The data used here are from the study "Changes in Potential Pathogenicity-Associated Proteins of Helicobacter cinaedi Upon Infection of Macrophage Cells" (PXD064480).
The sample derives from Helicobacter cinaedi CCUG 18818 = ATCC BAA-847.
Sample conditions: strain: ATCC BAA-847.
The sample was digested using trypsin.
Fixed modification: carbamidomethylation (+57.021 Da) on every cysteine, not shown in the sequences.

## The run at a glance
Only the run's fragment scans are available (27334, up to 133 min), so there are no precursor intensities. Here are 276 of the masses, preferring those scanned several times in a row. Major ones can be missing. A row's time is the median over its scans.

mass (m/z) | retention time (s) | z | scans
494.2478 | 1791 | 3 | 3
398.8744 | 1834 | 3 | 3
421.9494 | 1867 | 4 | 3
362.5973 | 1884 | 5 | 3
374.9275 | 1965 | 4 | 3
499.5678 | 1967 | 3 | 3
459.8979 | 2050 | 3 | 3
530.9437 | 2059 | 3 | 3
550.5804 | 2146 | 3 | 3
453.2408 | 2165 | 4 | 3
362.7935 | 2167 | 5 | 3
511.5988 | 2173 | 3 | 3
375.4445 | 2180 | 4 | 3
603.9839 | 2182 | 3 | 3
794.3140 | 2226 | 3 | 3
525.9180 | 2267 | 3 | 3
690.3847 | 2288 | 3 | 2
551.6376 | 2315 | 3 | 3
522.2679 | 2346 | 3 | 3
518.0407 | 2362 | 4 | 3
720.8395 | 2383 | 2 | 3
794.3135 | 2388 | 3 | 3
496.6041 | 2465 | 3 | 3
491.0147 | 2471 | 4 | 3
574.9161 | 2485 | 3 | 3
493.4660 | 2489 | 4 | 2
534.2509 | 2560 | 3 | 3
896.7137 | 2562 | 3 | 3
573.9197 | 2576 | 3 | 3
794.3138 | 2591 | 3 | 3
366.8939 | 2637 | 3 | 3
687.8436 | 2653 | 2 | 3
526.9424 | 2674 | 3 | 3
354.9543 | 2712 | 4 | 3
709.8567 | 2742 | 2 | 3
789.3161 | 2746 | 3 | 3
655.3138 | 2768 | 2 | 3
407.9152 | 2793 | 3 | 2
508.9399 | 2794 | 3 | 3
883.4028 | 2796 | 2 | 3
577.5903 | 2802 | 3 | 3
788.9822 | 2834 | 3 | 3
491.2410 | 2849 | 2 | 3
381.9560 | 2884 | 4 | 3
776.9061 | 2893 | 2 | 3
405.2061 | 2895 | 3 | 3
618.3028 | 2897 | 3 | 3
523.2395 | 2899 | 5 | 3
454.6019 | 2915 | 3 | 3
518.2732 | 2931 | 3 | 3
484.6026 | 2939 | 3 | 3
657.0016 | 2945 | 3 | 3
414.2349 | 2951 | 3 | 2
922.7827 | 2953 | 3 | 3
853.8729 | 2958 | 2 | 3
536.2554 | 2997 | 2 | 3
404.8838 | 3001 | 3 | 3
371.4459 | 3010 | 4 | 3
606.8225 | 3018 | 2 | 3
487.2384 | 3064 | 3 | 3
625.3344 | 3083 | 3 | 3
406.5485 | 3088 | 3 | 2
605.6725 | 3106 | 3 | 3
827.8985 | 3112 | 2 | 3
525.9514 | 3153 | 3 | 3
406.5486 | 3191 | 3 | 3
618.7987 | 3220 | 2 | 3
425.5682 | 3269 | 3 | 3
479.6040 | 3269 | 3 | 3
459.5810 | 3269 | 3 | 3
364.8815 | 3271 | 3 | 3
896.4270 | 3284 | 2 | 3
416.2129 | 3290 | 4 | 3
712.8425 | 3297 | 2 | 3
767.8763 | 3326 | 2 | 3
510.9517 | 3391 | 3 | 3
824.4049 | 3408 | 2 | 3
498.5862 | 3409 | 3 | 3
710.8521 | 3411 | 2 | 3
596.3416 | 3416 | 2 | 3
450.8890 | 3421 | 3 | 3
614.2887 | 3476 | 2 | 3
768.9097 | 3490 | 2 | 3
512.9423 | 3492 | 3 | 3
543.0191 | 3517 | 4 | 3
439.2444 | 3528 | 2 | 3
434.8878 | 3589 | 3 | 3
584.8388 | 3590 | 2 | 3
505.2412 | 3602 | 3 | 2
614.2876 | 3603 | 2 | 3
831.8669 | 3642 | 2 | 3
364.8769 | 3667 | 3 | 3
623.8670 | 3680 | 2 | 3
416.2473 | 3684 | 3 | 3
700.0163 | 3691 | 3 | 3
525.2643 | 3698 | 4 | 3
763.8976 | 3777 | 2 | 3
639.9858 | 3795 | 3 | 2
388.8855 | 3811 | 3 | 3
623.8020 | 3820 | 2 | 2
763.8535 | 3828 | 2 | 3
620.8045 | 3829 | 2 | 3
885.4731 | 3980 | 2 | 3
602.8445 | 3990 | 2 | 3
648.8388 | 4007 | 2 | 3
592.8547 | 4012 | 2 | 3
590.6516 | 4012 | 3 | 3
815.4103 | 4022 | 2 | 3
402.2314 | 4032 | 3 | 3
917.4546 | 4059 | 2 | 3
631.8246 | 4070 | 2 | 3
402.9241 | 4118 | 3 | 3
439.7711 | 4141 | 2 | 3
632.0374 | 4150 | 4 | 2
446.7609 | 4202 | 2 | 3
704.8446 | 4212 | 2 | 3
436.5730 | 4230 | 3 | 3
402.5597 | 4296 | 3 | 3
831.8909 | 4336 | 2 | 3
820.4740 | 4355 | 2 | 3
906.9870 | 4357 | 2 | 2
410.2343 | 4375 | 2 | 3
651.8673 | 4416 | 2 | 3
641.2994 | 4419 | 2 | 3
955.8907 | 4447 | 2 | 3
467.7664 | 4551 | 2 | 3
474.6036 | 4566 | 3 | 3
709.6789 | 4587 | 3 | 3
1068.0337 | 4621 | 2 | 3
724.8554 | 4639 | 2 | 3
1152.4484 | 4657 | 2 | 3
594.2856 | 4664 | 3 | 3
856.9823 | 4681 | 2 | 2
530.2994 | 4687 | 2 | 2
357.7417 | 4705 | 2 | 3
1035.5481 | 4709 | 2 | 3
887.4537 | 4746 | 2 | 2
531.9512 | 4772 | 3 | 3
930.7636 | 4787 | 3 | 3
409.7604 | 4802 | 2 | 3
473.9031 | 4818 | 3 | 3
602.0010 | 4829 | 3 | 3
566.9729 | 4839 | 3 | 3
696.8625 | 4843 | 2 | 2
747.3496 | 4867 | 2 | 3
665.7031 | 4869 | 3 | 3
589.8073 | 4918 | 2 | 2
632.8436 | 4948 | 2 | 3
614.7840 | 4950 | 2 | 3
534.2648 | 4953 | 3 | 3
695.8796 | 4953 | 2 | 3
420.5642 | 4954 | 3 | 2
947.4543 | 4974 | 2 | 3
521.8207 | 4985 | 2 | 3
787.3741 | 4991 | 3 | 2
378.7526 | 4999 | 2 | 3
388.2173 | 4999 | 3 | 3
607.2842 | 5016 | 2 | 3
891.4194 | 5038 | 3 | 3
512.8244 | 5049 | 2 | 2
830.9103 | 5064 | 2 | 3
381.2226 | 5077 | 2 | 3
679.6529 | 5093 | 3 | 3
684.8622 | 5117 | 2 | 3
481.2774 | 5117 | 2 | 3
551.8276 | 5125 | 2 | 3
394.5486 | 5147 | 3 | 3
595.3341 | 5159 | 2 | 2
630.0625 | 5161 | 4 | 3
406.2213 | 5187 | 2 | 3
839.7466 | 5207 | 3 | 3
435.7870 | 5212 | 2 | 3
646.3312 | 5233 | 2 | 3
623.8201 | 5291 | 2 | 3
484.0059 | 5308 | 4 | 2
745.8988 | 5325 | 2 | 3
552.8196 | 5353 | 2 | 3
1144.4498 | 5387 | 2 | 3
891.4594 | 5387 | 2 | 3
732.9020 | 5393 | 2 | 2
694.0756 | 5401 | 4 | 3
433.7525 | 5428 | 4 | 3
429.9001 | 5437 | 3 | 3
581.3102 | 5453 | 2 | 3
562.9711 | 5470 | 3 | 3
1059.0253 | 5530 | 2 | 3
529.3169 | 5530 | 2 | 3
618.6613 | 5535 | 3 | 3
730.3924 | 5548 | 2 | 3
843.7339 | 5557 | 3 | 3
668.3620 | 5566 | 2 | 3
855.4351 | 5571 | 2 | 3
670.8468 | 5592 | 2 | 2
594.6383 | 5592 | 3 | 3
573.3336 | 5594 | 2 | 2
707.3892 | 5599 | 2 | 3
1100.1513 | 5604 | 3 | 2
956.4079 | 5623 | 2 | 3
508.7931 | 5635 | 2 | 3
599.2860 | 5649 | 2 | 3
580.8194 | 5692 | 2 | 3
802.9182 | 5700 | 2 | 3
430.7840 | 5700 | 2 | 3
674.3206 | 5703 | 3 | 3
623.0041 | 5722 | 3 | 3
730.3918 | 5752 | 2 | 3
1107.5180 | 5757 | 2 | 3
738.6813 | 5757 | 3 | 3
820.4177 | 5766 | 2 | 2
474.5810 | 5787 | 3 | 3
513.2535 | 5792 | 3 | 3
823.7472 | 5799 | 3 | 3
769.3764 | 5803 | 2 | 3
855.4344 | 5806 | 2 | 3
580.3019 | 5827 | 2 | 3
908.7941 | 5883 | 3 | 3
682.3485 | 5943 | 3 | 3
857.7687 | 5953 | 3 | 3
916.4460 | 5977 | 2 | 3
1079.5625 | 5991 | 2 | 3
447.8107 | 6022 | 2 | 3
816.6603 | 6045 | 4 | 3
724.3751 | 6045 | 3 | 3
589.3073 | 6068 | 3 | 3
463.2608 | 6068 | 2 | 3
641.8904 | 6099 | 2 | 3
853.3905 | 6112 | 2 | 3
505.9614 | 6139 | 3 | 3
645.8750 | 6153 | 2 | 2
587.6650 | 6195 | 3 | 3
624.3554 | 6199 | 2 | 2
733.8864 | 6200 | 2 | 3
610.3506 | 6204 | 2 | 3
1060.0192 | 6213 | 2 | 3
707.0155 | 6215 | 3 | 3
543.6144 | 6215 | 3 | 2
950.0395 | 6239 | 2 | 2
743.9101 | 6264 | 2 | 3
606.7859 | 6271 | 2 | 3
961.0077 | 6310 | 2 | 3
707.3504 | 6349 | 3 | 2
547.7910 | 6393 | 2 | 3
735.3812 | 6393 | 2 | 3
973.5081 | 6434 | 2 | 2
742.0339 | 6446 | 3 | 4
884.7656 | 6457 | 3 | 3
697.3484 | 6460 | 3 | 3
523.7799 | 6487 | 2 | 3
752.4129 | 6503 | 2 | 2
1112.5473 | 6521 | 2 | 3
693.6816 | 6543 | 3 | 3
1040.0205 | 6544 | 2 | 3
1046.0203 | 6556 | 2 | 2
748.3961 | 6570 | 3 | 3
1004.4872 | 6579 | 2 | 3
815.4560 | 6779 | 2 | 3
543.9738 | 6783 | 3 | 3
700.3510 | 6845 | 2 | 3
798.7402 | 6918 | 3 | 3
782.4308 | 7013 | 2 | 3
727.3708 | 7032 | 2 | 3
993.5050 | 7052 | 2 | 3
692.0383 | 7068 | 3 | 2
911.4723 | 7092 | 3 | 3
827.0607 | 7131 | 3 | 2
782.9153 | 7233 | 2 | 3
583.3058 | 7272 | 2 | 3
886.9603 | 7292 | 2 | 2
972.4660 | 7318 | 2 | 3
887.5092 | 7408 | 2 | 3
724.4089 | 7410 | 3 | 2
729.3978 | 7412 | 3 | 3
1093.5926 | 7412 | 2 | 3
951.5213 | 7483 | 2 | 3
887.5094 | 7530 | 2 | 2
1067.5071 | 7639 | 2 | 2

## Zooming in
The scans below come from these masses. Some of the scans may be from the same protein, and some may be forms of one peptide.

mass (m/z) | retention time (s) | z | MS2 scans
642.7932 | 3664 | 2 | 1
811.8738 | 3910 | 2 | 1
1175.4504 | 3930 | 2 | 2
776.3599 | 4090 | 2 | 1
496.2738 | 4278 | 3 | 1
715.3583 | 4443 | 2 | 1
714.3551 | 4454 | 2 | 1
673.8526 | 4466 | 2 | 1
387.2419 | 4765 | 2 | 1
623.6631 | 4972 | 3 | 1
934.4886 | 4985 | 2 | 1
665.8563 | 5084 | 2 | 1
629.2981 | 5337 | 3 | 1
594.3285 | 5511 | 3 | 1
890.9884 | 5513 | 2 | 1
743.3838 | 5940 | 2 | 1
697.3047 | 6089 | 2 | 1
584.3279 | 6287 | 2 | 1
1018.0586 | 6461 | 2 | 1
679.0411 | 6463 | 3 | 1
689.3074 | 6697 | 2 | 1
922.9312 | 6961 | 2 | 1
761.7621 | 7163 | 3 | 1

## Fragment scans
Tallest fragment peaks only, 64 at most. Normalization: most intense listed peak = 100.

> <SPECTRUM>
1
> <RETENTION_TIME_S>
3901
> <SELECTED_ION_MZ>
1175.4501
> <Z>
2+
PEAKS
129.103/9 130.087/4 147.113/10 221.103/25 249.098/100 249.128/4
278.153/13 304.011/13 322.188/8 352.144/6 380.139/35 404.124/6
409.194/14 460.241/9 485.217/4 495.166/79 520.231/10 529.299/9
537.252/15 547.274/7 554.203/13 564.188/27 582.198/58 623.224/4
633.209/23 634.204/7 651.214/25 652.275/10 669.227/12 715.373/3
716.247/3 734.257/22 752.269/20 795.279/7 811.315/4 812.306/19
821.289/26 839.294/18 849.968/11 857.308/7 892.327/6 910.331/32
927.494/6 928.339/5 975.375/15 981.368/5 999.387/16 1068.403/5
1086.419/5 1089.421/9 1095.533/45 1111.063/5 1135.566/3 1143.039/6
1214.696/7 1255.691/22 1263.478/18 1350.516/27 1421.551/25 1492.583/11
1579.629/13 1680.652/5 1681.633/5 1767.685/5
Best match: unidentified

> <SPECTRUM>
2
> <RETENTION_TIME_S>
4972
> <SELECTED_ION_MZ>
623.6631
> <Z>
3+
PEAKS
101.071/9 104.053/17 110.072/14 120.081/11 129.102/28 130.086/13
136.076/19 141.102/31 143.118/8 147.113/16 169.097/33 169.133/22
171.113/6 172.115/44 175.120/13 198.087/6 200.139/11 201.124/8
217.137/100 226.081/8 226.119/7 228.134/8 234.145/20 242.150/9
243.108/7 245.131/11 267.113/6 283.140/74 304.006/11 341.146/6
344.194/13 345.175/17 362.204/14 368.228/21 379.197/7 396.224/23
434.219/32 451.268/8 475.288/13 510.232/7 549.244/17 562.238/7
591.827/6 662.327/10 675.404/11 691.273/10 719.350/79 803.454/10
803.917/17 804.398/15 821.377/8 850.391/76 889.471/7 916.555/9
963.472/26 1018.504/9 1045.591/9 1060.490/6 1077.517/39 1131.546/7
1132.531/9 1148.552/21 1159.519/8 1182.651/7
Best match: MIQNQAHELQSLIQSK selected as M+1
Confidence: very high
Not ruled out: none in contention
Protein: ATP-binding protein-ATPase (flhG, A0AAI8QG31)
Peak assignments: 217.14 a2 | 129.10 y1-H2O | 234.15 y2 | 345.18 y3-NH3 | 803.92 y14-NH3++ | 104.05 imm(M) | 147.11 y1 | 110.07 imm(H) | 362.20 y3 | 475.29 y4 | 130.09 y1-NH3 | 344.19 y3-H2O | 245.13 b2 | 675.40 y6 | 803.45 y7 | 1045.59 y9 | 916.56 y8 | 101.07 imm(Q) | 1182.65 y10 | 591.83 y10++

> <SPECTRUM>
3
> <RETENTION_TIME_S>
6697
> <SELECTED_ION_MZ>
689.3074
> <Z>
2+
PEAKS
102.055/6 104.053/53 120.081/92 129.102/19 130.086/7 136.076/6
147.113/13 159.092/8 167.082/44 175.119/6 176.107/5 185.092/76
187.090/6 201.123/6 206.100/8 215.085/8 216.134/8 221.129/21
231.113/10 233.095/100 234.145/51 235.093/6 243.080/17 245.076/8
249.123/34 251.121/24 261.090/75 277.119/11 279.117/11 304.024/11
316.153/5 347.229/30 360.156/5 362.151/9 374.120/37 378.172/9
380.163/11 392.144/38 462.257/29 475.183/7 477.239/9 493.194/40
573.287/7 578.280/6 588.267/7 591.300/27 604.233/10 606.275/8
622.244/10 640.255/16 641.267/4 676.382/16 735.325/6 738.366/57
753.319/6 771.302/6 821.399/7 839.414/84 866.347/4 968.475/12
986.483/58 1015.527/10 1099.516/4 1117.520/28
Best match: EMMFTFEDISK
Confidence: very high
Not ruled out: none in contention
Protein: Flagellar motor switch protein FliG (fliG, A0AAI8MLL3)
Peak assignments: 233.10 a2 | 120.08 imm(F) | 839.41 y7 | 261.09 b2 | 986.48 y8 | 738.37 y6 | 104.05 imm(M) | 234.15 y2 | 493.19 internal-TFED | 392.14 internal-FED | 374.12 b3-H2O | 249.12 internal-FT | 347.23 y3 | 462.26 y4 | 1117.52 y9 | 591.30 y5 | 251.12 internal-MF-CO | 221.13 internal-FT-CO | 129.10 y1-H2O | 243.08 b2-H2O | 147.11 y1 | 968.48 y8-H2O | 277.12 internal-FE | 380.16 internal-MFT | 279.12 internal-MF | 231.11 internal-FT-H2O | 362.15 internal-MFT-H2O | 216.13 y2-H2O | 245.08 internal-ED | 130.09 y1-NH3 | 573.29 y5-H2O | 821.40 y7-H2O | 201.12 internal-IS | 102.06 a1 | 316.15 internal-DIS | 1099.52 y9-H2O

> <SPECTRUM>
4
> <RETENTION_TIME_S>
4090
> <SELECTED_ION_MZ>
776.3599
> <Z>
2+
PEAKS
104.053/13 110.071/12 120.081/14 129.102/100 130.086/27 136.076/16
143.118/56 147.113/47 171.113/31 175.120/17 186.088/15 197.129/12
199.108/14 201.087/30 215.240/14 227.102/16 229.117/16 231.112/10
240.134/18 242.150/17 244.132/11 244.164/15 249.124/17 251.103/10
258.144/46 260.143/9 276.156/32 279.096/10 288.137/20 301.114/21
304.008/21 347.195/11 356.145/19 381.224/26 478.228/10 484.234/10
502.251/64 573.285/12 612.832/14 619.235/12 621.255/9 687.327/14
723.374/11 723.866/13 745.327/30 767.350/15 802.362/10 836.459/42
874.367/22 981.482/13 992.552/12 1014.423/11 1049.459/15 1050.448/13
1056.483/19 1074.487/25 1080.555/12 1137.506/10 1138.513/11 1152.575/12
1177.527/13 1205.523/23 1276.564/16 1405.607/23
Best match: (pyro)-QRAQYDELSMAEK
Confidence: very high
Not ruled out: none in contention
Protein: Flagellar motor switch protein FliG (fliG, A0AAI8MLL3)
Peak assignments: 129.10 y1-H2O | 147.11 y1 | 258.14 y2-H2O | 276.16 y2 | 745.33 b6 | 130.09 y1-NH3 | 1074.49 b9 | 1405.61 b12 | 1205.52 b10 | 874.37 b7 | 1056.48 b9-H2O | 136.08 imm(Y) | 1276.56 b11 | 767.35 parent-H2O++ | 1177.53 a10 | 104.05 imm(M) | 347.20 y3

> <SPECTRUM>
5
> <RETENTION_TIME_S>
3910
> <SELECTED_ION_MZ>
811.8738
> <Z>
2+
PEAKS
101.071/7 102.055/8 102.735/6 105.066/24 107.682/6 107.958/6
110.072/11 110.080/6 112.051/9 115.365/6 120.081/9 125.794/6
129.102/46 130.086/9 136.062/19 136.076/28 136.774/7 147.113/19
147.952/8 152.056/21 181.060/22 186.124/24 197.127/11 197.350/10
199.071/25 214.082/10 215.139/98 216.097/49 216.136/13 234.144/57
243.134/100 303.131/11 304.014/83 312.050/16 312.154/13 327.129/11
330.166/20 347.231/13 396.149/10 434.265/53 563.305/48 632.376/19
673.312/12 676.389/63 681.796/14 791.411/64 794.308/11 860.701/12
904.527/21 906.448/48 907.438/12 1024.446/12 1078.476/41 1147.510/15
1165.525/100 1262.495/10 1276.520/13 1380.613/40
Best match: unassigned

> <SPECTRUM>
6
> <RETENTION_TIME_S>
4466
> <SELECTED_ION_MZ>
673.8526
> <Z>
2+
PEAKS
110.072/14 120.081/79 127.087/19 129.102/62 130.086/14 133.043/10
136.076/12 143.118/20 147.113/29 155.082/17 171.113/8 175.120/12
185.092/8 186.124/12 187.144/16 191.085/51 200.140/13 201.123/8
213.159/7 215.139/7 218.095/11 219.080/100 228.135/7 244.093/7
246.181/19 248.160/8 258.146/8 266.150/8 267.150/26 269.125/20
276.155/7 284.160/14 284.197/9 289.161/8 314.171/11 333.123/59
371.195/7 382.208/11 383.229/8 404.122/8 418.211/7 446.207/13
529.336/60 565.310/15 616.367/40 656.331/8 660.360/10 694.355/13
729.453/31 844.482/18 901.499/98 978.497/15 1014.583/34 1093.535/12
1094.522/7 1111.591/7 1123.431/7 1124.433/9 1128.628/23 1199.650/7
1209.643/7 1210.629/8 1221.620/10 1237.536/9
Best match: M(ox)ANLGDISPSVVK
Confidence: very high
Not ruled out: none in contention
Protein: Flagellar motor switch protein FliG (fliG, A0AAI8MLL3)
Peak assignments: 219.08 b2 | 901.50 y9 | 129.10 y1-H2O | 529.34 y5 | 333.12 b3 | 191.09 a2 | 616.37 y6 | 1014.58 y10 | 729.45 y7 | 147.11 y1 | 1128.63 y11 | 269.13 b3-CH4SO | 143.12 internal-LG-CO | 246.18 y2 | 844.48 y8 | 155.08 b2-CH4SO | 130.09 y1-NH3 | 284.16 internal-PSV | 200.14 internal-NL-CO | 446.21 b4 | 382.21 b4-CH4SO | 266.15 internal-PSV-H2O | 383.23 internal-PSVV | 185.09 internal-SP | 171.11 internal-LG | 201.12 internal-IS | 228.14 internal-NL | 371.20 internal-SPSV | 1111.59 y11-NH3 | 418.21 a4

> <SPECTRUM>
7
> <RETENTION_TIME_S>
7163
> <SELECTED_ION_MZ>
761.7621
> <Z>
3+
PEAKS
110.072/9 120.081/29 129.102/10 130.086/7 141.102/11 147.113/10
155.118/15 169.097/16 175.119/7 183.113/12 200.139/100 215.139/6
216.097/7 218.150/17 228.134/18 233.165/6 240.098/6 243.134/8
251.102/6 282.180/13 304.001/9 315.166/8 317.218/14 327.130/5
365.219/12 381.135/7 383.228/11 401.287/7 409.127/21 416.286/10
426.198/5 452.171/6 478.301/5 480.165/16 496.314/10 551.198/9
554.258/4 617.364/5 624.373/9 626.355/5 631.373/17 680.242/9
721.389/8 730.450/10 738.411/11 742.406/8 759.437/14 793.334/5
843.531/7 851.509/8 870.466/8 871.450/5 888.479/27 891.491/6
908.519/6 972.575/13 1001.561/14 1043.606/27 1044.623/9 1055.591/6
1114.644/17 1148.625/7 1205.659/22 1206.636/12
Best match: NIPALTLQNLGFIEQSQVVAK
Confidence: high
Not ruled out: none in contention
Protein: ATP-binding protein-ATPase (flhG, A0AAI8QG31)
Peak assignments: 200.14 a2 | 120.08 imm(F) | 888.48 y8 | 1205.66 y11 | 228.13 b2 | 218.15 y2 | 631.37 y6 | 169.10 internal-PA | 317.22 y3 | 759.44 y7 | 1001.56 y9 | 282.18 internal-IPA | 383.23 internal-PALT | 141.10 internal-PA-CO | 129.10 y1-H2O | 147.11 y1 | 496.31 internal-PALTL | 416.29 y4 | 624.37 internal-PALTLQ | 315.17 internal-SQV | 243.13 internal-IE | 870.47 y8-H2O | 742.41 y7-NH3 | 216.10 internal-QS | 1148.63 y10 | 130.09 y1-NH3 | 215.14 internal-LT | 871.45 y8-NH3

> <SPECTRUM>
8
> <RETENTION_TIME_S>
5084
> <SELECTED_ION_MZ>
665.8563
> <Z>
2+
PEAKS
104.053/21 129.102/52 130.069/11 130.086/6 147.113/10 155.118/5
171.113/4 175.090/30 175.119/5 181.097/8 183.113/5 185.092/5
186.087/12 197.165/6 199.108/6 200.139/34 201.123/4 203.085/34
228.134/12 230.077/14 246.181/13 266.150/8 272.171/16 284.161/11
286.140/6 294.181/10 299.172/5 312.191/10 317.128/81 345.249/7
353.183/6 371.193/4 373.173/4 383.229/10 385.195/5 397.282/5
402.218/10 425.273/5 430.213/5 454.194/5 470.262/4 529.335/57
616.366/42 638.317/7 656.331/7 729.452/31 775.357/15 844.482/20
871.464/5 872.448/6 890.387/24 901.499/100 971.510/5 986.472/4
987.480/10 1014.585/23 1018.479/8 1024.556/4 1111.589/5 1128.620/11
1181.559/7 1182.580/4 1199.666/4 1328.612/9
Relative to scan 6, the neutral mass is about 15.99 Da lighter. The peaks in common include scan 6's y2, y5, y6, y7, y8, y9, y10 and y11. Moved by the same mass: that scan's b2 to 203.09, b3 to 317.13, b4 to 430.21.
Best match: MANLGDISPSVVK
Confidence: very high
Not ruled out: none in contention
Protein: Flagellar motor switch protein FliG (fliG, A0AAI8MLL3)
Peak assignments: 901.50 y9 | 317.13 b3 | 529.34 y5 | 129.10 y1-H2O | 616.37 y6 | 203.09 b2 | 200.14 internal-NL-CO | 729.45 y7 | 175.09 a2 | 1014.59 y10 | 104.05 imm(M) | 844.48 y8 | 246.18 y2 | 228.13 internal-NL | 186.09 internal-AN | 1128.62 y11 | 284.16 internal-PSV | 402.22 a4 | 383.23 internal-PSVV | 147.11 y1 | 266.15 internal-PSV-H2O | 345.25 y3 | 130.09 y1-NH3 | 286.14 internal-LGD | 183.11 internal-IS-H2O | 430.21 b4 | 299.17 internal-ANL | 185.09 internal-SP | 171.11 internal-LG | 201.12 internal-IS | 1199.67 y12 | 371.19 internal-SPSV | 373.17 internal-GDIS

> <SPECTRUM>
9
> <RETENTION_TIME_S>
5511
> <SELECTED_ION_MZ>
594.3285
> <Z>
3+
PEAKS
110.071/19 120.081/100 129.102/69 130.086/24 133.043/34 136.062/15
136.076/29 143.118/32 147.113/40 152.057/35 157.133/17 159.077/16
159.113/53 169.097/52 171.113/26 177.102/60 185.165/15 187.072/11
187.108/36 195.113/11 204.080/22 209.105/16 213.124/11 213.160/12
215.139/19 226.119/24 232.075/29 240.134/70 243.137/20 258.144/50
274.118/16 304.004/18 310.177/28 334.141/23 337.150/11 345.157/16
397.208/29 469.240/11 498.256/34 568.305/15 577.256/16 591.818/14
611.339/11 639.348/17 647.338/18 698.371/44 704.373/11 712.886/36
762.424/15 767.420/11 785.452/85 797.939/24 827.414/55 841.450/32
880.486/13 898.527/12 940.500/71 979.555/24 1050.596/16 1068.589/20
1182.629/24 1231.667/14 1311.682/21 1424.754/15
Best match: VSAVLENKLESLTSYK
Confidence: very high
Not ruled out: none in contention
Protein: Flagellar motor switch protein FliG (fliG, A0AAI8MLL3)
Peak assignments: 940.50 y8 | 240.13 b3-H2O | 129.10 y1-H2O | 827.41 y7 | 159.11 a2 | 169.10 b2-H2O | 258.14 b3 | 698.37 y6 | 147.11 y1 | 712.89 y12++ | 187.11 b2 | 498.26 y4 | 143.12 internal-AV-CO | 841.45 y15++ | 136.08 imm(Y) | 397.21 y3 | 310.18 y2 | 171.11 internal-AV | 797.94 y14++ | 1182.63 y10 | 130.09 y1-NH3 | 1311.68 y11 | 1068.59 y9 | 215.14 internal-LT | 647.34 y11-H2O++ | 1050.60 y9-H2O | 159.08 internal-SA | 185.17 internal-VL-CO | 762.42 y13++ | 1424.75 y12 | 591.82 y10++ | 213.16 internal-VL | 704.37 y12-NH3++ | 611.34 y5

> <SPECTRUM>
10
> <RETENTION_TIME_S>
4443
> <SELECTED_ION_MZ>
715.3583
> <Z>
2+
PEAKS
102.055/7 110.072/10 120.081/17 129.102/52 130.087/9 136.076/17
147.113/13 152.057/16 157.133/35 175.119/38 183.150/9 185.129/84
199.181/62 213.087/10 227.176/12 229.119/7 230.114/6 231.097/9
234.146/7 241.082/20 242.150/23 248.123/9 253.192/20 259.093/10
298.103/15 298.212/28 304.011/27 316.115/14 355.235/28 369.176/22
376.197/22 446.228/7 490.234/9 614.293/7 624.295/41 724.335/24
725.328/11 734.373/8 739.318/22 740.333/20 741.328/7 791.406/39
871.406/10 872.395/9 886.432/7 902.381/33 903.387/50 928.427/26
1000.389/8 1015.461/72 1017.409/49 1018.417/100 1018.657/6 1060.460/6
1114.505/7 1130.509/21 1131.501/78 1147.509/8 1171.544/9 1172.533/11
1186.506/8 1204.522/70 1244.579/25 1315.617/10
Best match: IAIIDYDSSTSSR selected as M+2
Confidence: very high
Not ruled out: none in contention
Protein: ABC transporter permease protein (HCBAA847_0105, A0AAI8QG43)
Peak assignments: 1018.42 y9 M+1 | 185.13 b2 | 903.39 y8 M+1 | 1017.41 y9 | 624.30 y6 | 175.12 y1 | 157.13 a2 | 902.38 y8 | 298.21 b3 | 739.32 y7 | 1130.51 y10 | 136.08 imm(Y) | 1000.39 y9-NH3

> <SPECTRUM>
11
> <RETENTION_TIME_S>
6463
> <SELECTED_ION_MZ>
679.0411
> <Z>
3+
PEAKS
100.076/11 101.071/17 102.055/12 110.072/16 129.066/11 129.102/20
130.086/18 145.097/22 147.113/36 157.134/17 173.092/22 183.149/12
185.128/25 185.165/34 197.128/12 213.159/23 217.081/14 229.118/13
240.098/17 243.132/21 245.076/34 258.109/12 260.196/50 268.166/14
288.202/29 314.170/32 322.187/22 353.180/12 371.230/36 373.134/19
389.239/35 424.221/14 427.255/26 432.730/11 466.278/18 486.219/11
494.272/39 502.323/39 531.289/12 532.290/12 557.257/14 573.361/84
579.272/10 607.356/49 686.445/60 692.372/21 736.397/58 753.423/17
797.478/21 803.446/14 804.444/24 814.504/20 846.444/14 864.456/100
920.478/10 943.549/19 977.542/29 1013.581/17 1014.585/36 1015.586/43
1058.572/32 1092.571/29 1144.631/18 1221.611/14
Best match: ATIAHIEQIDEQLAIEIK
Confidence: very high
Not ruled out: none in contention
Protein: Flagellar motor switch protein FliG (fliG, A0AAI8MLL3)
Peak assignments: 864.46 b8 | 573.36 y5 | 686.45 y6 | 736.40 b7 | 260.20 y2 | 607.36 b6 | 494.27 b5 | 502.32 y4 | 147.11 y1 | 371.23 y3-H2O | 389.24 y3 | 245.08 internal-DE | 1058.57 y9 | 314.17 internal-AIE | 977.54 b9 | 1092.57 b10 | 427.26 internal-LAIE | 185.13 internal-IA | 173.09 b2 | 322.19 internal-IAH | 145.10 a2 | 243.13 internal-IE | 797.48 y7-NH3 | 129.10 y1-H2O | 814.50 y7 | 373.13 internal-DEQ | 943.55 y8 | 130.09 y1-NH3 | 466.28 a5 | 101.07 imm(Q) | 240.10 internal-EQ-H2O | 157.13 internal-IA-CO | 110.07 imm(H) | 217.08 internal-DE-CO | 424.22 b8-NH3++ | 846.44 b8-H2O | 1221.61 b11 | 268.17 b3-H2O | 229.12 internal-ID | 258.11 internal-EQ | 102.06 imm(E) | 486.22 internal-EQID | 432.73 b8++

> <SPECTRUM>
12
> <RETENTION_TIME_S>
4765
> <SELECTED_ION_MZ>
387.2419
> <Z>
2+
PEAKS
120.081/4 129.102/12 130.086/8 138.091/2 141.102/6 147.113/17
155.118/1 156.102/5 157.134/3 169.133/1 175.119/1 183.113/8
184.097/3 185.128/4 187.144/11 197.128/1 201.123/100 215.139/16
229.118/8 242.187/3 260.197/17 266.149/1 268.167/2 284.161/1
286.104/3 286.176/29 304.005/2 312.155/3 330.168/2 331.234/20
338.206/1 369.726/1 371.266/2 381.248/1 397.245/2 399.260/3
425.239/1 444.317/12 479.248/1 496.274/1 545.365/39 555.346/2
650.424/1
Best match: DLTLALK
Confidence: high
Not ruled out: none in contention
Protein: Flagellar motor switch protein FliG (fliG, A0AAI8MLL3)
Peak assignments: 201.12 a2 | 545.37 y5 | 286.18 internal-TLA | 331.23 y3 | 147.11 y1 | 260.20 y2 | 215.14 internal-LT | 444.32 y4 | 129.10 y1-H2O | 187.14 internal-LT-CO | 130.09 y1-NH3 | 229.12 b2 | 185.13 internal-LA | 157.13 internal-LA-CO | 242.19 y2-H2O | 312.16 b3-H2O | 399.26 internal-LTLA | 330.17 b3 | 268.17 internal-TLA-H2O | 496.27 b5-H2O | 197.13 internal-LT-H2O | 425.24 b4-H2O

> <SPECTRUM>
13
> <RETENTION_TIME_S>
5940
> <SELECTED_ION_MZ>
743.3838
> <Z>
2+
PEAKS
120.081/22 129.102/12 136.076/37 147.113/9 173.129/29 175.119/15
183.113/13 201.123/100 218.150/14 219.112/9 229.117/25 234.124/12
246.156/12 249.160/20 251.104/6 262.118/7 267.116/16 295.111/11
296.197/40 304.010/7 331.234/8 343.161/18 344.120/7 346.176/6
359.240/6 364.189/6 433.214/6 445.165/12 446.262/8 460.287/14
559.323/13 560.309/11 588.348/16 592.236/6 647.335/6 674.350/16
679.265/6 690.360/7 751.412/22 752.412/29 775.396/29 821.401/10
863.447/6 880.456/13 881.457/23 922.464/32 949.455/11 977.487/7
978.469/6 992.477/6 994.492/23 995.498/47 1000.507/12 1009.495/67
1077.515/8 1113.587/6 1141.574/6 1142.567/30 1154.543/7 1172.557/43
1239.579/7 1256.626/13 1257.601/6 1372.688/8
Best match: ISIYSFTNNDIAK
Confidence: very high
Not ruled out: none in contention
Protein: phospholipase D (nucT, A0AAI8QI06)
Peak assignments: 201.12 b2 | 1009.50 y9 | 1172.56 y10 | 296.20 b3-H2O | 136.08 imm(Y) | 922.46 y8 | 775.40 y7 | 173.13 a2 | 120.08 imm(F) | 674.35 y6 | 218.15 y2 | 183.11 b2-H2O | 445.17 internal-TNND | 129.10 y1-H2O | 560.31 y5 | 147.11 y1 | 331.23 y3 | 446.26 y4 | 1372.69 y12 | 1154.54 y10-H2O | 344.12 internal-NND | 992.48 y9-NH3 | 251.10 internal-YS | 364.19 internal-SIY | 346.18 internal-SIY-H2O
Likely also present: DLNFNEYQTLAR (2+), giving 175.12 y1 | 229.12 b2 | 246.16 y2 | 343.16 b3 | 359.24 y3 | 460.29 y4 | 588.35 y5 | 751.41 y6 | 880.46 y7 | 994.49 y8

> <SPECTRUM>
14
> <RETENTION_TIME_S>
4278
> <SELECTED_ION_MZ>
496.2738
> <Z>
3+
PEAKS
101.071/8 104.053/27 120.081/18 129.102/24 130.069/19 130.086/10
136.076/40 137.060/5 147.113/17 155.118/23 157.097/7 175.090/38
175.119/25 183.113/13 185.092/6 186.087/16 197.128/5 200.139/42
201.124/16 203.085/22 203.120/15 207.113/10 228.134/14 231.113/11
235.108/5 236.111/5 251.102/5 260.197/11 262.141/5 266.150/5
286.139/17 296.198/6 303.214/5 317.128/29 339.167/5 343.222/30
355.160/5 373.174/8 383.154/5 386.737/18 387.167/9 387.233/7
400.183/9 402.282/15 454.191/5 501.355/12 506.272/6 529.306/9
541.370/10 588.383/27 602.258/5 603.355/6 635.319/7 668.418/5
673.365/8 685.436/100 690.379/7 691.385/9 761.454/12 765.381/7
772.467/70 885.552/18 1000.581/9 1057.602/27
Relative to scan 8, this peptide measures about 156.10 Da heavier. The peaks in common include scan 8's b2 and b3. Moved by the same mass: that scan's y1 to 303.21 (y2 here), y2 to 402.28 (y3 here), y3 to 501.36 (y4 here), y5 to 685.44 (y6 here), y6 to 772.47 (y7 here).
Best match: MANLGDISPSVVKR
Confidence: very high
Not ruled out: none in contention
Protein: Flagellar motor switch protein FliG (fliG, A0AAI8MLL3)
Peak assignments: 685.44 y6 | 772.47 y7 | 200.14 internal-NL-CO | 175.09 a2 | 343.22 y6++ | 317.13 b3 | 1057.60 y10 | 104.05 imm(M) | 588.38 y5 | 175.12 y1 | 203.09 b2 | 386.74 y7++ | 885.55 y8 | 286.14 internal-LGD | 201.12 internal-IS | 186.09 internal-AN | 402.28 y3 | 228.13 internal-NL | 183.11 internal-IS-H2O | 501.36 y4 | 1000.58 y9 | 529.31 y10++ | 400.18 internal-NLGD | 373.17 internal-GDIS | 157.10 internal-SP-CO | 185.09 internal-SP | 602.26 b6 | 303.21 y2

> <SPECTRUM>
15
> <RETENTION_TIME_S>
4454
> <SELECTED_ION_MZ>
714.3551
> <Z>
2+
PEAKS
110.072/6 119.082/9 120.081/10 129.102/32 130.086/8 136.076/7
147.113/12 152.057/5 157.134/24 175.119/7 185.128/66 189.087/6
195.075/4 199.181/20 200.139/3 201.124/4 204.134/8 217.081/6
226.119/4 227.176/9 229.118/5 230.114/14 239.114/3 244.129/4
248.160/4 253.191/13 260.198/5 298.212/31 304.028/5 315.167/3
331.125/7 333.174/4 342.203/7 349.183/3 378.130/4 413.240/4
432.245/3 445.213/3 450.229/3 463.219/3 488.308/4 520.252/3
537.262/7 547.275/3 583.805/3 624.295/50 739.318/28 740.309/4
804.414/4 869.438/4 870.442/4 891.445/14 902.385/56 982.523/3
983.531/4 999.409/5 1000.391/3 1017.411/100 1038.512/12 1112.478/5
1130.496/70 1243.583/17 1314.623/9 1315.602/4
Best match: IAIIDYDSSTSSR
Confidence: very high
Not ruled out: none in contention
Protein: ABC transporter permease protein (HCBAA847_0105, A0AAI8QG43)
Peak assignments: 1017.41 y9 | 1130.50 y10 | 185.13 b2 | 902.39 y8 | 624.30 y6 | 298.21 b3 | 739.32 y7 | 157.13 a2 | 199.18 internal-II-CO | 1243.58 y11 | 891.45 b8 | 1314.62 y12 | 227.18 internal-II | 342.20 internal-IID | 136.08 imm(Y) | 537.26 y5 | 175.12 y1 | 189.09 internal-ST | 999.41 y9-H2O | 229.12 internal-ID | 1112.48 y10-H2O | 804.41 b7 | 413.24 internal-AIID | 201.12 internal-ID-CO | 349.18 y3 | 450.23 y4 | 1000.39 y9-NH3

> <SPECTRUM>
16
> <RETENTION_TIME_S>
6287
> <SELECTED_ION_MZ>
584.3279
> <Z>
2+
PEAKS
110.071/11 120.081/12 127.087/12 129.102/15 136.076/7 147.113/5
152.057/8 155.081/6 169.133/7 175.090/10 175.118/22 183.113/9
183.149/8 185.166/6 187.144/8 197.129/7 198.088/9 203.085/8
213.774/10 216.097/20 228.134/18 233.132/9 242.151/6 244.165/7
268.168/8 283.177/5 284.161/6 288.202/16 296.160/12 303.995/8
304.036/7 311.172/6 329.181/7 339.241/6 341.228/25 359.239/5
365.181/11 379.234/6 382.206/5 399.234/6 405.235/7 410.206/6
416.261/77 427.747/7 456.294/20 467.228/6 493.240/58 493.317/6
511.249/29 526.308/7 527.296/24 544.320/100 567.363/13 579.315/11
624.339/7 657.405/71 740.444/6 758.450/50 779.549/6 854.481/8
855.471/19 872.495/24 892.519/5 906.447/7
Best match: (pyro)-QALNTLQGALR
Confidence: very high
Not ruled out: none in contention
Protein: phospholipase D (nucT, A0AAI8QI06)
Peak assignments: 544.32 y5 | 416.26 y4 | 657.41 y6 | 493.24 b5-H2O | 758.45 y7 | 511.25 b5 | 341.23 y3-H2O | 872.50 y8 | 527.30 y5-NH3 | 175.12 y1 | 216.10 internal-NT | 855.47 y8-NH3 | 228.13 internal-LN | 288.20 y2 | 296.16 b3 | 198.09 internal-NT-H2O | 854.48 y8-H2O | 268.17 a3 | 427.75 y8-H2O++ | 329.18 internal-LNT | 624.34 b6 | 410.21 b4 | 155.08 a2 | 311.17 internal-LNT-H2O | 399.23 y4-NH3 | 242.15 internal-LQ | 740.44 y7-H2O | 382.21 a4 | 359.24 y3

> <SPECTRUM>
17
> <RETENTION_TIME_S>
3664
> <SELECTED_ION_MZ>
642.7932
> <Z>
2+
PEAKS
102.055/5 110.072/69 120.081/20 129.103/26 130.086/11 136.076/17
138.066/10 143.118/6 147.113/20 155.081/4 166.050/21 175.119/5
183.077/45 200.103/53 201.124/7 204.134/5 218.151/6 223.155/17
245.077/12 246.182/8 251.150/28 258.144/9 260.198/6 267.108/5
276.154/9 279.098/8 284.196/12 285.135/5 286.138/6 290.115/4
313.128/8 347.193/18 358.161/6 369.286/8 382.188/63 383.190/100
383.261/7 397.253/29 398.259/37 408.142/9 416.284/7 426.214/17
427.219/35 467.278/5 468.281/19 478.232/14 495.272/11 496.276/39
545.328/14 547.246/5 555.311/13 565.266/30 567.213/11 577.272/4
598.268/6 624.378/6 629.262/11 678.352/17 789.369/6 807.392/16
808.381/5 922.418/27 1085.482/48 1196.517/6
Relative to scan 4, the neutral mass is about 267.13 Da lighter. Recurring here: scan 4's y1, y2 and y3.
Best match: AQYDELSMAEK
Confidence: very high
Not ruled out: none in contention
Protein: Flagellar motor switch protein FliG (fliG, A0AAI8MLL3)
Peak assignments: 200.10 b2 | 1085.48 y9 | 183.08 b2-NH3 | 565.27 y5 | 922.42 y8 | 129.10 y1-H2O | 147.11 y1 | 347.19 y3 | 136.08 imm(Y) | 678.35 y6 | 807.39 y7 | 478.23 y4 | 130.09 y1-NH3 | 408.14 internal-YDE | 276.15 y2 | 258.14 y2-H2O | 598.27 y10-H2O++ | 1196.52 y10-NH3 | 358.16 internal-DEL | 102.06 imm(E) | 290.12 internal-SMA

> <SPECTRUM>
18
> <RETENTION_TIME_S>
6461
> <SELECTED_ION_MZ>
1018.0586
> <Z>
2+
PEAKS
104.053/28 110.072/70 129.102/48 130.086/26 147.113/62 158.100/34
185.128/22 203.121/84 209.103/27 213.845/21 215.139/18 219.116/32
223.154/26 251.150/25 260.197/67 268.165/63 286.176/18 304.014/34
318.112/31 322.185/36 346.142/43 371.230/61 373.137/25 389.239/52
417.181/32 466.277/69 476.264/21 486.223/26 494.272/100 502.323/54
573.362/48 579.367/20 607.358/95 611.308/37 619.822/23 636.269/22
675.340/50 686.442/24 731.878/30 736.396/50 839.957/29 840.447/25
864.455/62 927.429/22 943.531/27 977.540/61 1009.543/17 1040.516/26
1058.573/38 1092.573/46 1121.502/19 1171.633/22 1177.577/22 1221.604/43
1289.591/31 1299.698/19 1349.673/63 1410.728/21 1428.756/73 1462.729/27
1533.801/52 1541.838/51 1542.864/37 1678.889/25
Same neutral mass as scan 11, at another charge and at about the same time. Recurring here: that scan's y1, y2, y3, y4, y5, y6, y8 and y9.
Best match: ATIAHIEQIDEQLAIEIK
Confidence: very high
Not ruled out: none in contention
Protein: Flagellar motor switch protein FliG (fliG, A0AAI8MLL3)
Peak assignments: 494.27 b5 | 607.36 b6 | 1428.76 y12 | 110.07 imm(H) | 466.28 a5 | 260.20 y2 | 1349.67 b12 | 268.17 b3-H2O | 864.46 b8 | 147.11 y1 | 371.23 y3-H2O | 977.54 b9 | 502.32 y4 | 389.24 y3 | 1533.80 b14 | 1541.84 y13 | 736.40 b7 | 675.34 b12++ | 573.36 y5 | 129.10 y1-H2O | 1092.57 b10 | 1221.60 b11 | 1058.57 y9 | 611.31 b11++ | 322.19 internal-IAH | 731.88 b13++ | 839.96 y14++ | 943.53 y8 | 1462.73 b13 | 209.10 internal-AH | 130.09 y1-NH3 | 223.15 internal-HI-CO | 1678.89 y14 | 251.15 internal-HI | 373.14 internal-DEQ | 686.44 y6 | 185.13 internal-IA | 476.26 b5-H2O | 1410.73 y12-H2O | 1299.70 y11 | 286.18 b3 | 215.14 internal-TI | 1009.54 parent-NH3++

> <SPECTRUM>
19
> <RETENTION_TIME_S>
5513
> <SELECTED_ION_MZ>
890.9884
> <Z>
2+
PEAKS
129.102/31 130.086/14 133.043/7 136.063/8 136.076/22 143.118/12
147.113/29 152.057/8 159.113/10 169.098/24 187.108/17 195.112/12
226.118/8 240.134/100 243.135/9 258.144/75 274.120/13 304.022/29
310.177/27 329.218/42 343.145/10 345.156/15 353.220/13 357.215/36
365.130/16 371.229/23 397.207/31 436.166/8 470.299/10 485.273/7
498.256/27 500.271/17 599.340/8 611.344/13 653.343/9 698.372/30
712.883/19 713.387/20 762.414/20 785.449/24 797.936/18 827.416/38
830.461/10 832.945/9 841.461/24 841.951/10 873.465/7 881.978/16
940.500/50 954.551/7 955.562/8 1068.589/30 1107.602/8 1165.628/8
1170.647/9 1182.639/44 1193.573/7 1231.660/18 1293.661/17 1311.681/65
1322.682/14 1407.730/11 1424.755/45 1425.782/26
The same neutral mass as scan 9, in a different charge state and at about the same time. Recurring here: that scan's y9, y10, y11, y12, y12++, y13++, y14++ and y15++.
Best match: VSAVLENKLESLTSYK
Confidence: very high
Not ruled out: none in contention
Protein: Flagellar motor switch protein FliG (fliG, A0AAI8MLL3)
Peak assignments: 240.13 b3-H2O | 258.14 b3 | 1311.68 y11 | 940.50 y8 | 1424.76 y12 | 1182.64 y10 | 329.22 a4 | 827.42 y7 | 357.22 b4 | 129.10 y1-H2O | 397.21 y3 | 1068.59 y9 | 698.37 y6 | 147.11 y1 | 310.18 y2 | 498.26 y4 | 169.10 b2-H2O | 841.46 y15++ | 371.23 internal-KLE | 136.08 imm(Y) | 713.39 b7 | 762.41 y13++ | 712.88 y12++ | 797.94 y14++ | 1293.66 y11-H2O | 187.11 b2 | 881.98 parent-H2O++ | 130.09 y1-NH3 | 611.34 y5 | 353.22 internal-KLE-H2O | 1407.73 y12-NH3 | 159.11 a2 | 470.30 b5 | 1170.65 b11 | 243.14 internal-LE | 832.95 y15-NH3++ | 955.56 b9 M+1 | 1165.63 y10-NH3 | 599.34 b6 | 954.55 b9 | 485.27 internal-LENK

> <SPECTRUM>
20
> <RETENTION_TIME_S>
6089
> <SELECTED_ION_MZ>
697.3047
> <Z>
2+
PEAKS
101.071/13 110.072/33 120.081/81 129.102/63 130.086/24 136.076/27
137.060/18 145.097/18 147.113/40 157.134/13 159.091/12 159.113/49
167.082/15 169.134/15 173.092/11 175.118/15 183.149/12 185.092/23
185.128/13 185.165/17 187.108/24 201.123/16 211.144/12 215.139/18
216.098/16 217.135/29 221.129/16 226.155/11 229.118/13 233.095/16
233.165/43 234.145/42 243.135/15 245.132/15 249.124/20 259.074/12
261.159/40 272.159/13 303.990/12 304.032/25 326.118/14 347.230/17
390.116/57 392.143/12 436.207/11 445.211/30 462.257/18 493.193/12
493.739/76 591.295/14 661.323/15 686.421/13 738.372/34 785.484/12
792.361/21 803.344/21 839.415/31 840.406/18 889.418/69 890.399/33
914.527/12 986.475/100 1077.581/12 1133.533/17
Against scan 3, this peptide measures about 15.99 Da heavier. The peaks in common include scan 3's y1, y2, y3, y4, y5, y6, y7 and y8. Moved by the same mass: scan 3's y9 to 1133.53.
Best match: EMM(ox)FTFEDISK
Confidence: moderate
Not ruled out: EM(ox)MFTFEDISK, very low
The peaks do not settle the modification site.
Protein: Flagellar motor switch protein FliG (fliG, A0AAI8MLL3)
Peak assignments (best match): 986.48 y8 | 120.08 imm(F) | 493.74 y8++ | 129.10 y1-H2O | 390.12 b3-H2O | 234.15 y2 | 147.11 y1 | 738.37 y6 | 839.42 y7 | 130.09 y1-NH3 | 462.26 y4 | 1133.53 y9 | 347.23 y3 | 233.10 a2 | 591.30 y5 | 392.14 internal-FED | 493.19 internal-TFED

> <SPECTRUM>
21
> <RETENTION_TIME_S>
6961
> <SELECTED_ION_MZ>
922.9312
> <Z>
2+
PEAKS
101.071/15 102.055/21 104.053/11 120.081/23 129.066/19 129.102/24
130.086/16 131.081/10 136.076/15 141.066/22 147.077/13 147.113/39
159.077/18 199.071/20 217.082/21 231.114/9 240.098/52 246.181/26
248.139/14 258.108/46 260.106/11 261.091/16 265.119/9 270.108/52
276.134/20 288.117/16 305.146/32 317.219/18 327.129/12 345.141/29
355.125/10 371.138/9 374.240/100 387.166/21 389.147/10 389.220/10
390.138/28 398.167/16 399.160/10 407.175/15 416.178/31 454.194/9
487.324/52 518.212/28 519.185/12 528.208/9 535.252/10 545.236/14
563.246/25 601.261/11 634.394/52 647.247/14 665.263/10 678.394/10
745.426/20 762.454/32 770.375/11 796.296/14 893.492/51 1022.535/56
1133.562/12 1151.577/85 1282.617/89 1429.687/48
Best match: ASEQFMEEMQFLGAVK
Confidence: very high
Not ruled out: none in contention
Protein: Flagellar motor switch protein FliG (fliG, A0AAI8MLL3)
Peak assignments: 374.24 y4 | 1282.62 y11 | 1151.58 y10 | 1022.54 y9 | 634.39 y6 | 240.10 internal-EQ-H2O | 270.11 b3-H2O | 487.32 y5 | 893.49 y8 | 1429.69 y12 | 258.11 internal-EQ | 147.11 y1 | 762.45 y7 | 416.18 b4 | 345.14 internal-SEQ | 246.18 y2 | 563.25 b5 | 129.10 y1-H2O | 120.08 imm(F) | 141.07 b2-H2O | 102.06 imm(E) | 217.08 internal-SE | 276.13 internal-QF | 199.07 internal-SE-H2O | 745.43 y7-NH3 | 129.07 internal-GA | 159.08 b2 | 317.22 y3 | 398.17 b4-H2O | 261.09 internal-ME | 130.09 y1-NH3 | 288.12 b3 | 101.07 imm(Q) | 407.18 internal-QFM | 248.14 internal-QF-CO | 545.24 b5-H2O | 327.13 internal-SEQ-H2O | 1133.56 y10-H2O | 260.11 internal-MQ | 770.38 y13-H2O++ | 104.05 imm(M) | 535.25 a5 | 389.15 internal-EMQ | 131.08 a2 | 389.22 internal-QFL | 371.14 internal-EMQ-H2O

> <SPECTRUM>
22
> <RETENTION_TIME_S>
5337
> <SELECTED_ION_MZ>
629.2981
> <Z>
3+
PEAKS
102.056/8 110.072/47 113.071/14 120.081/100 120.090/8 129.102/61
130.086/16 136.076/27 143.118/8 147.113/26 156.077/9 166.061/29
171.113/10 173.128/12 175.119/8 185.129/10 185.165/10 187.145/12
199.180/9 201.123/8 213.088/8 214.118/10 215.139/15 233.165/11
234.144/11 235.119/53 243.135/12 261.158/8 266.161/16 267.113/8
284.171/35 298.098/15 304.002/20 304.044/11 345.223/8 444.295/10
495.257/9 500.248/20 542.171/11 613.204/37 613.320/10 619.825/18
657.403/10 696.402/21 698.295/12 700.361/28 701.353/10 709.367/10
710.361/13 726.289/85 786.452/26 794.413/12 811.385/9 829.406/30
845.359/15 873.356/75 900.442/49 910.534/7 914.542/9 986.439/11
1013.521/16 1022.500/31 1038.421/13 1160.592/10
Best match: unidentified

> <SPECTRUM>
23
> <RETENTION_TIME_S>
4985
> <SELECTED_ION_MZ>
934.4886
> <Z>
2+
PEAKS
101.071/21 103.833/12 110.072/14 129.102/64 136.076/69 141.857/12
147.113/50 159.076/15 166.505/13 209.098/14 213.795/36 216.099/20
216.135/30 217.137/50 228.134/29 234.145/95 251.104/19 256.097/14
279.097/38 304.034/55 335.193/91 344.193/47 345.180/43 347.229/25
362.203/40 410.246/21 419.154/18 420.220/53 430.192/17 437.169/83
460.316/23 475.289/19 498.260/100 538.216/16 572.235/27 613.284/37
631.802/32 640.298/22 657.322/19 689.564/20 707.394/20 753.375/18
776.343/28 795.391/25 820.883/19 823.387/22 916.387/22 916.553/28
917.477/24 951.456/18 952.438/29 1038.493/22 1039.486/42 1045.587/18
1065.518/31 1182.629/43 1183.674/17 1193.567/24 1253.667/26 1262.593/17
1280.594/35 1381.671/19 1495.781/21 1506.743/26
Best match: MIQNQAHELQSLIQSK
Confidence: very high
Not ruled out: none in contention
Protein: ATP-binding protein-ATPase (flhG, A0AAI8QG31)
Peak assignments: 234.15 y2 | 129.10 y1-H2O | 217.14 a2 | 147.11 y1 | 344.19 y3-H2O | 345.18 y3-NH3 | 1182.63 y10 | 362.20 y3 | 1280.59 b11 | 631.80 b11-H2O++ | 1065.52 b9 | 216.14 y2-H2O | 952.44 b8 | 916.55 y8 | 1506.74 b13 | 1253.67 y11 | 795.39 a7 | 1193.57 b10 | 823.39 b7 | 101.07 imm(Q) | 1495.78 y13 | 475.29 y4 | 1045.59 y9 | 1262.59 b11-H2O | 110.07 imm(H)

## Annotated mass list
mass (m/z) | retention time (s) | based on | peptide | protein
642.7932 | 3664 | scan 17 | AQYDELSMAEK | fliG
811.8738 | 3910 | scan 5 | not assigned | -
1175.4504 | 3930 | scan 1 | not assigned | -
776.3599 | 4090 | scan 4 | (pyro)-QRAQYDELSMAEK | fliG
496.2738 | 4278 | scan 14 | MANLGDISPSVVKR | fliG
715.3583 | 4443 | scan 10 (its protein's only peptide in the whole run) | IAIIDYDSSTSSR selected as M+2 | ABC transporter permease protein (A0AAI8QG43) (rests on one peptide)
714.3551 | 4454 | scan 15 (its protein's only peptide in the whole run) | IAIIDYDSSTSSR | ABC transporter permease protein (A0AAI8QG43) (rests on one peptide)
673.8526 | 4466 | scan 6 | M(ox)ANLGDISPSVVK | fliG
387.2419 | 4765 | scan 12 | DLTLALK | fliG
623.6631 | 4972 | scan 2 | MIQNQAHELQSLIQSK selected as M+1 | flhG
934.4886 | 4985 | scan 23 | MIQNQAHELQSLIQSK | flhG
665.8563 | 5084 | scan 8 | MANLGDISPSVVK | fliG
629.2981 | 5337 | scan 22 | not assigned | -
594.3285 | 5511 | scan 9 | VSAVLENKLESLTSYK | fliG
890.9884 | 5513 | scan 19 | VSAVLENKLESLTSYK | fliG
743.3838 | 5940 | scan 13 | ISIYSFTNNDIAK | nucT
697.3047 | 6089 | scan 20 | EMM(ox)FTFEDISK (site uncertain) | fliG
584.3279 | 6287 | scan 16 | (pyro)-QALNTLQGALR | nucT
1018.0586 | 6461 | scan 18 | ATIAHIEQIDEQLAIEIK | fliG
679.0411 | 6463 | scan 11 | ATIAHIEQIDEQLAIEIK | fliG
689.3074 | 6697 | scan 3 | EMMFTFEDISK | fliG
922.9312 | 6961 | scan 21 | ASEQFMEEMQFLGAVK | fliG
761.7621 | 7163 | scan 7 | NIPALTLQNLGFIEQSQVVAK | flhG

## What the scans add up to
- Scans 2, 7 and 23: 2 peptides of ATP-binding protein-ATPase (flhG, A0AAI8QG31). These scans cover residues 1-16 and 214-234 of its 290 residues.
- Scans 3, 4, 6, 8, 9, 11, 12, 14, 17, 18, 19, 20 and 21: 9 peptides of Flagellar motor switch protein FliG (fliG, A0AAI8MLL3). These scans cover residues 9-21, 173-202, 225-253, 270-276 and 294-309 of its 343 residues.
- Scans 13 and 16: 2 peptides of phospholipase D (nucT, A0AAI8QI06). These scans cover residues 47-57 and 65-77 of its 191 residues.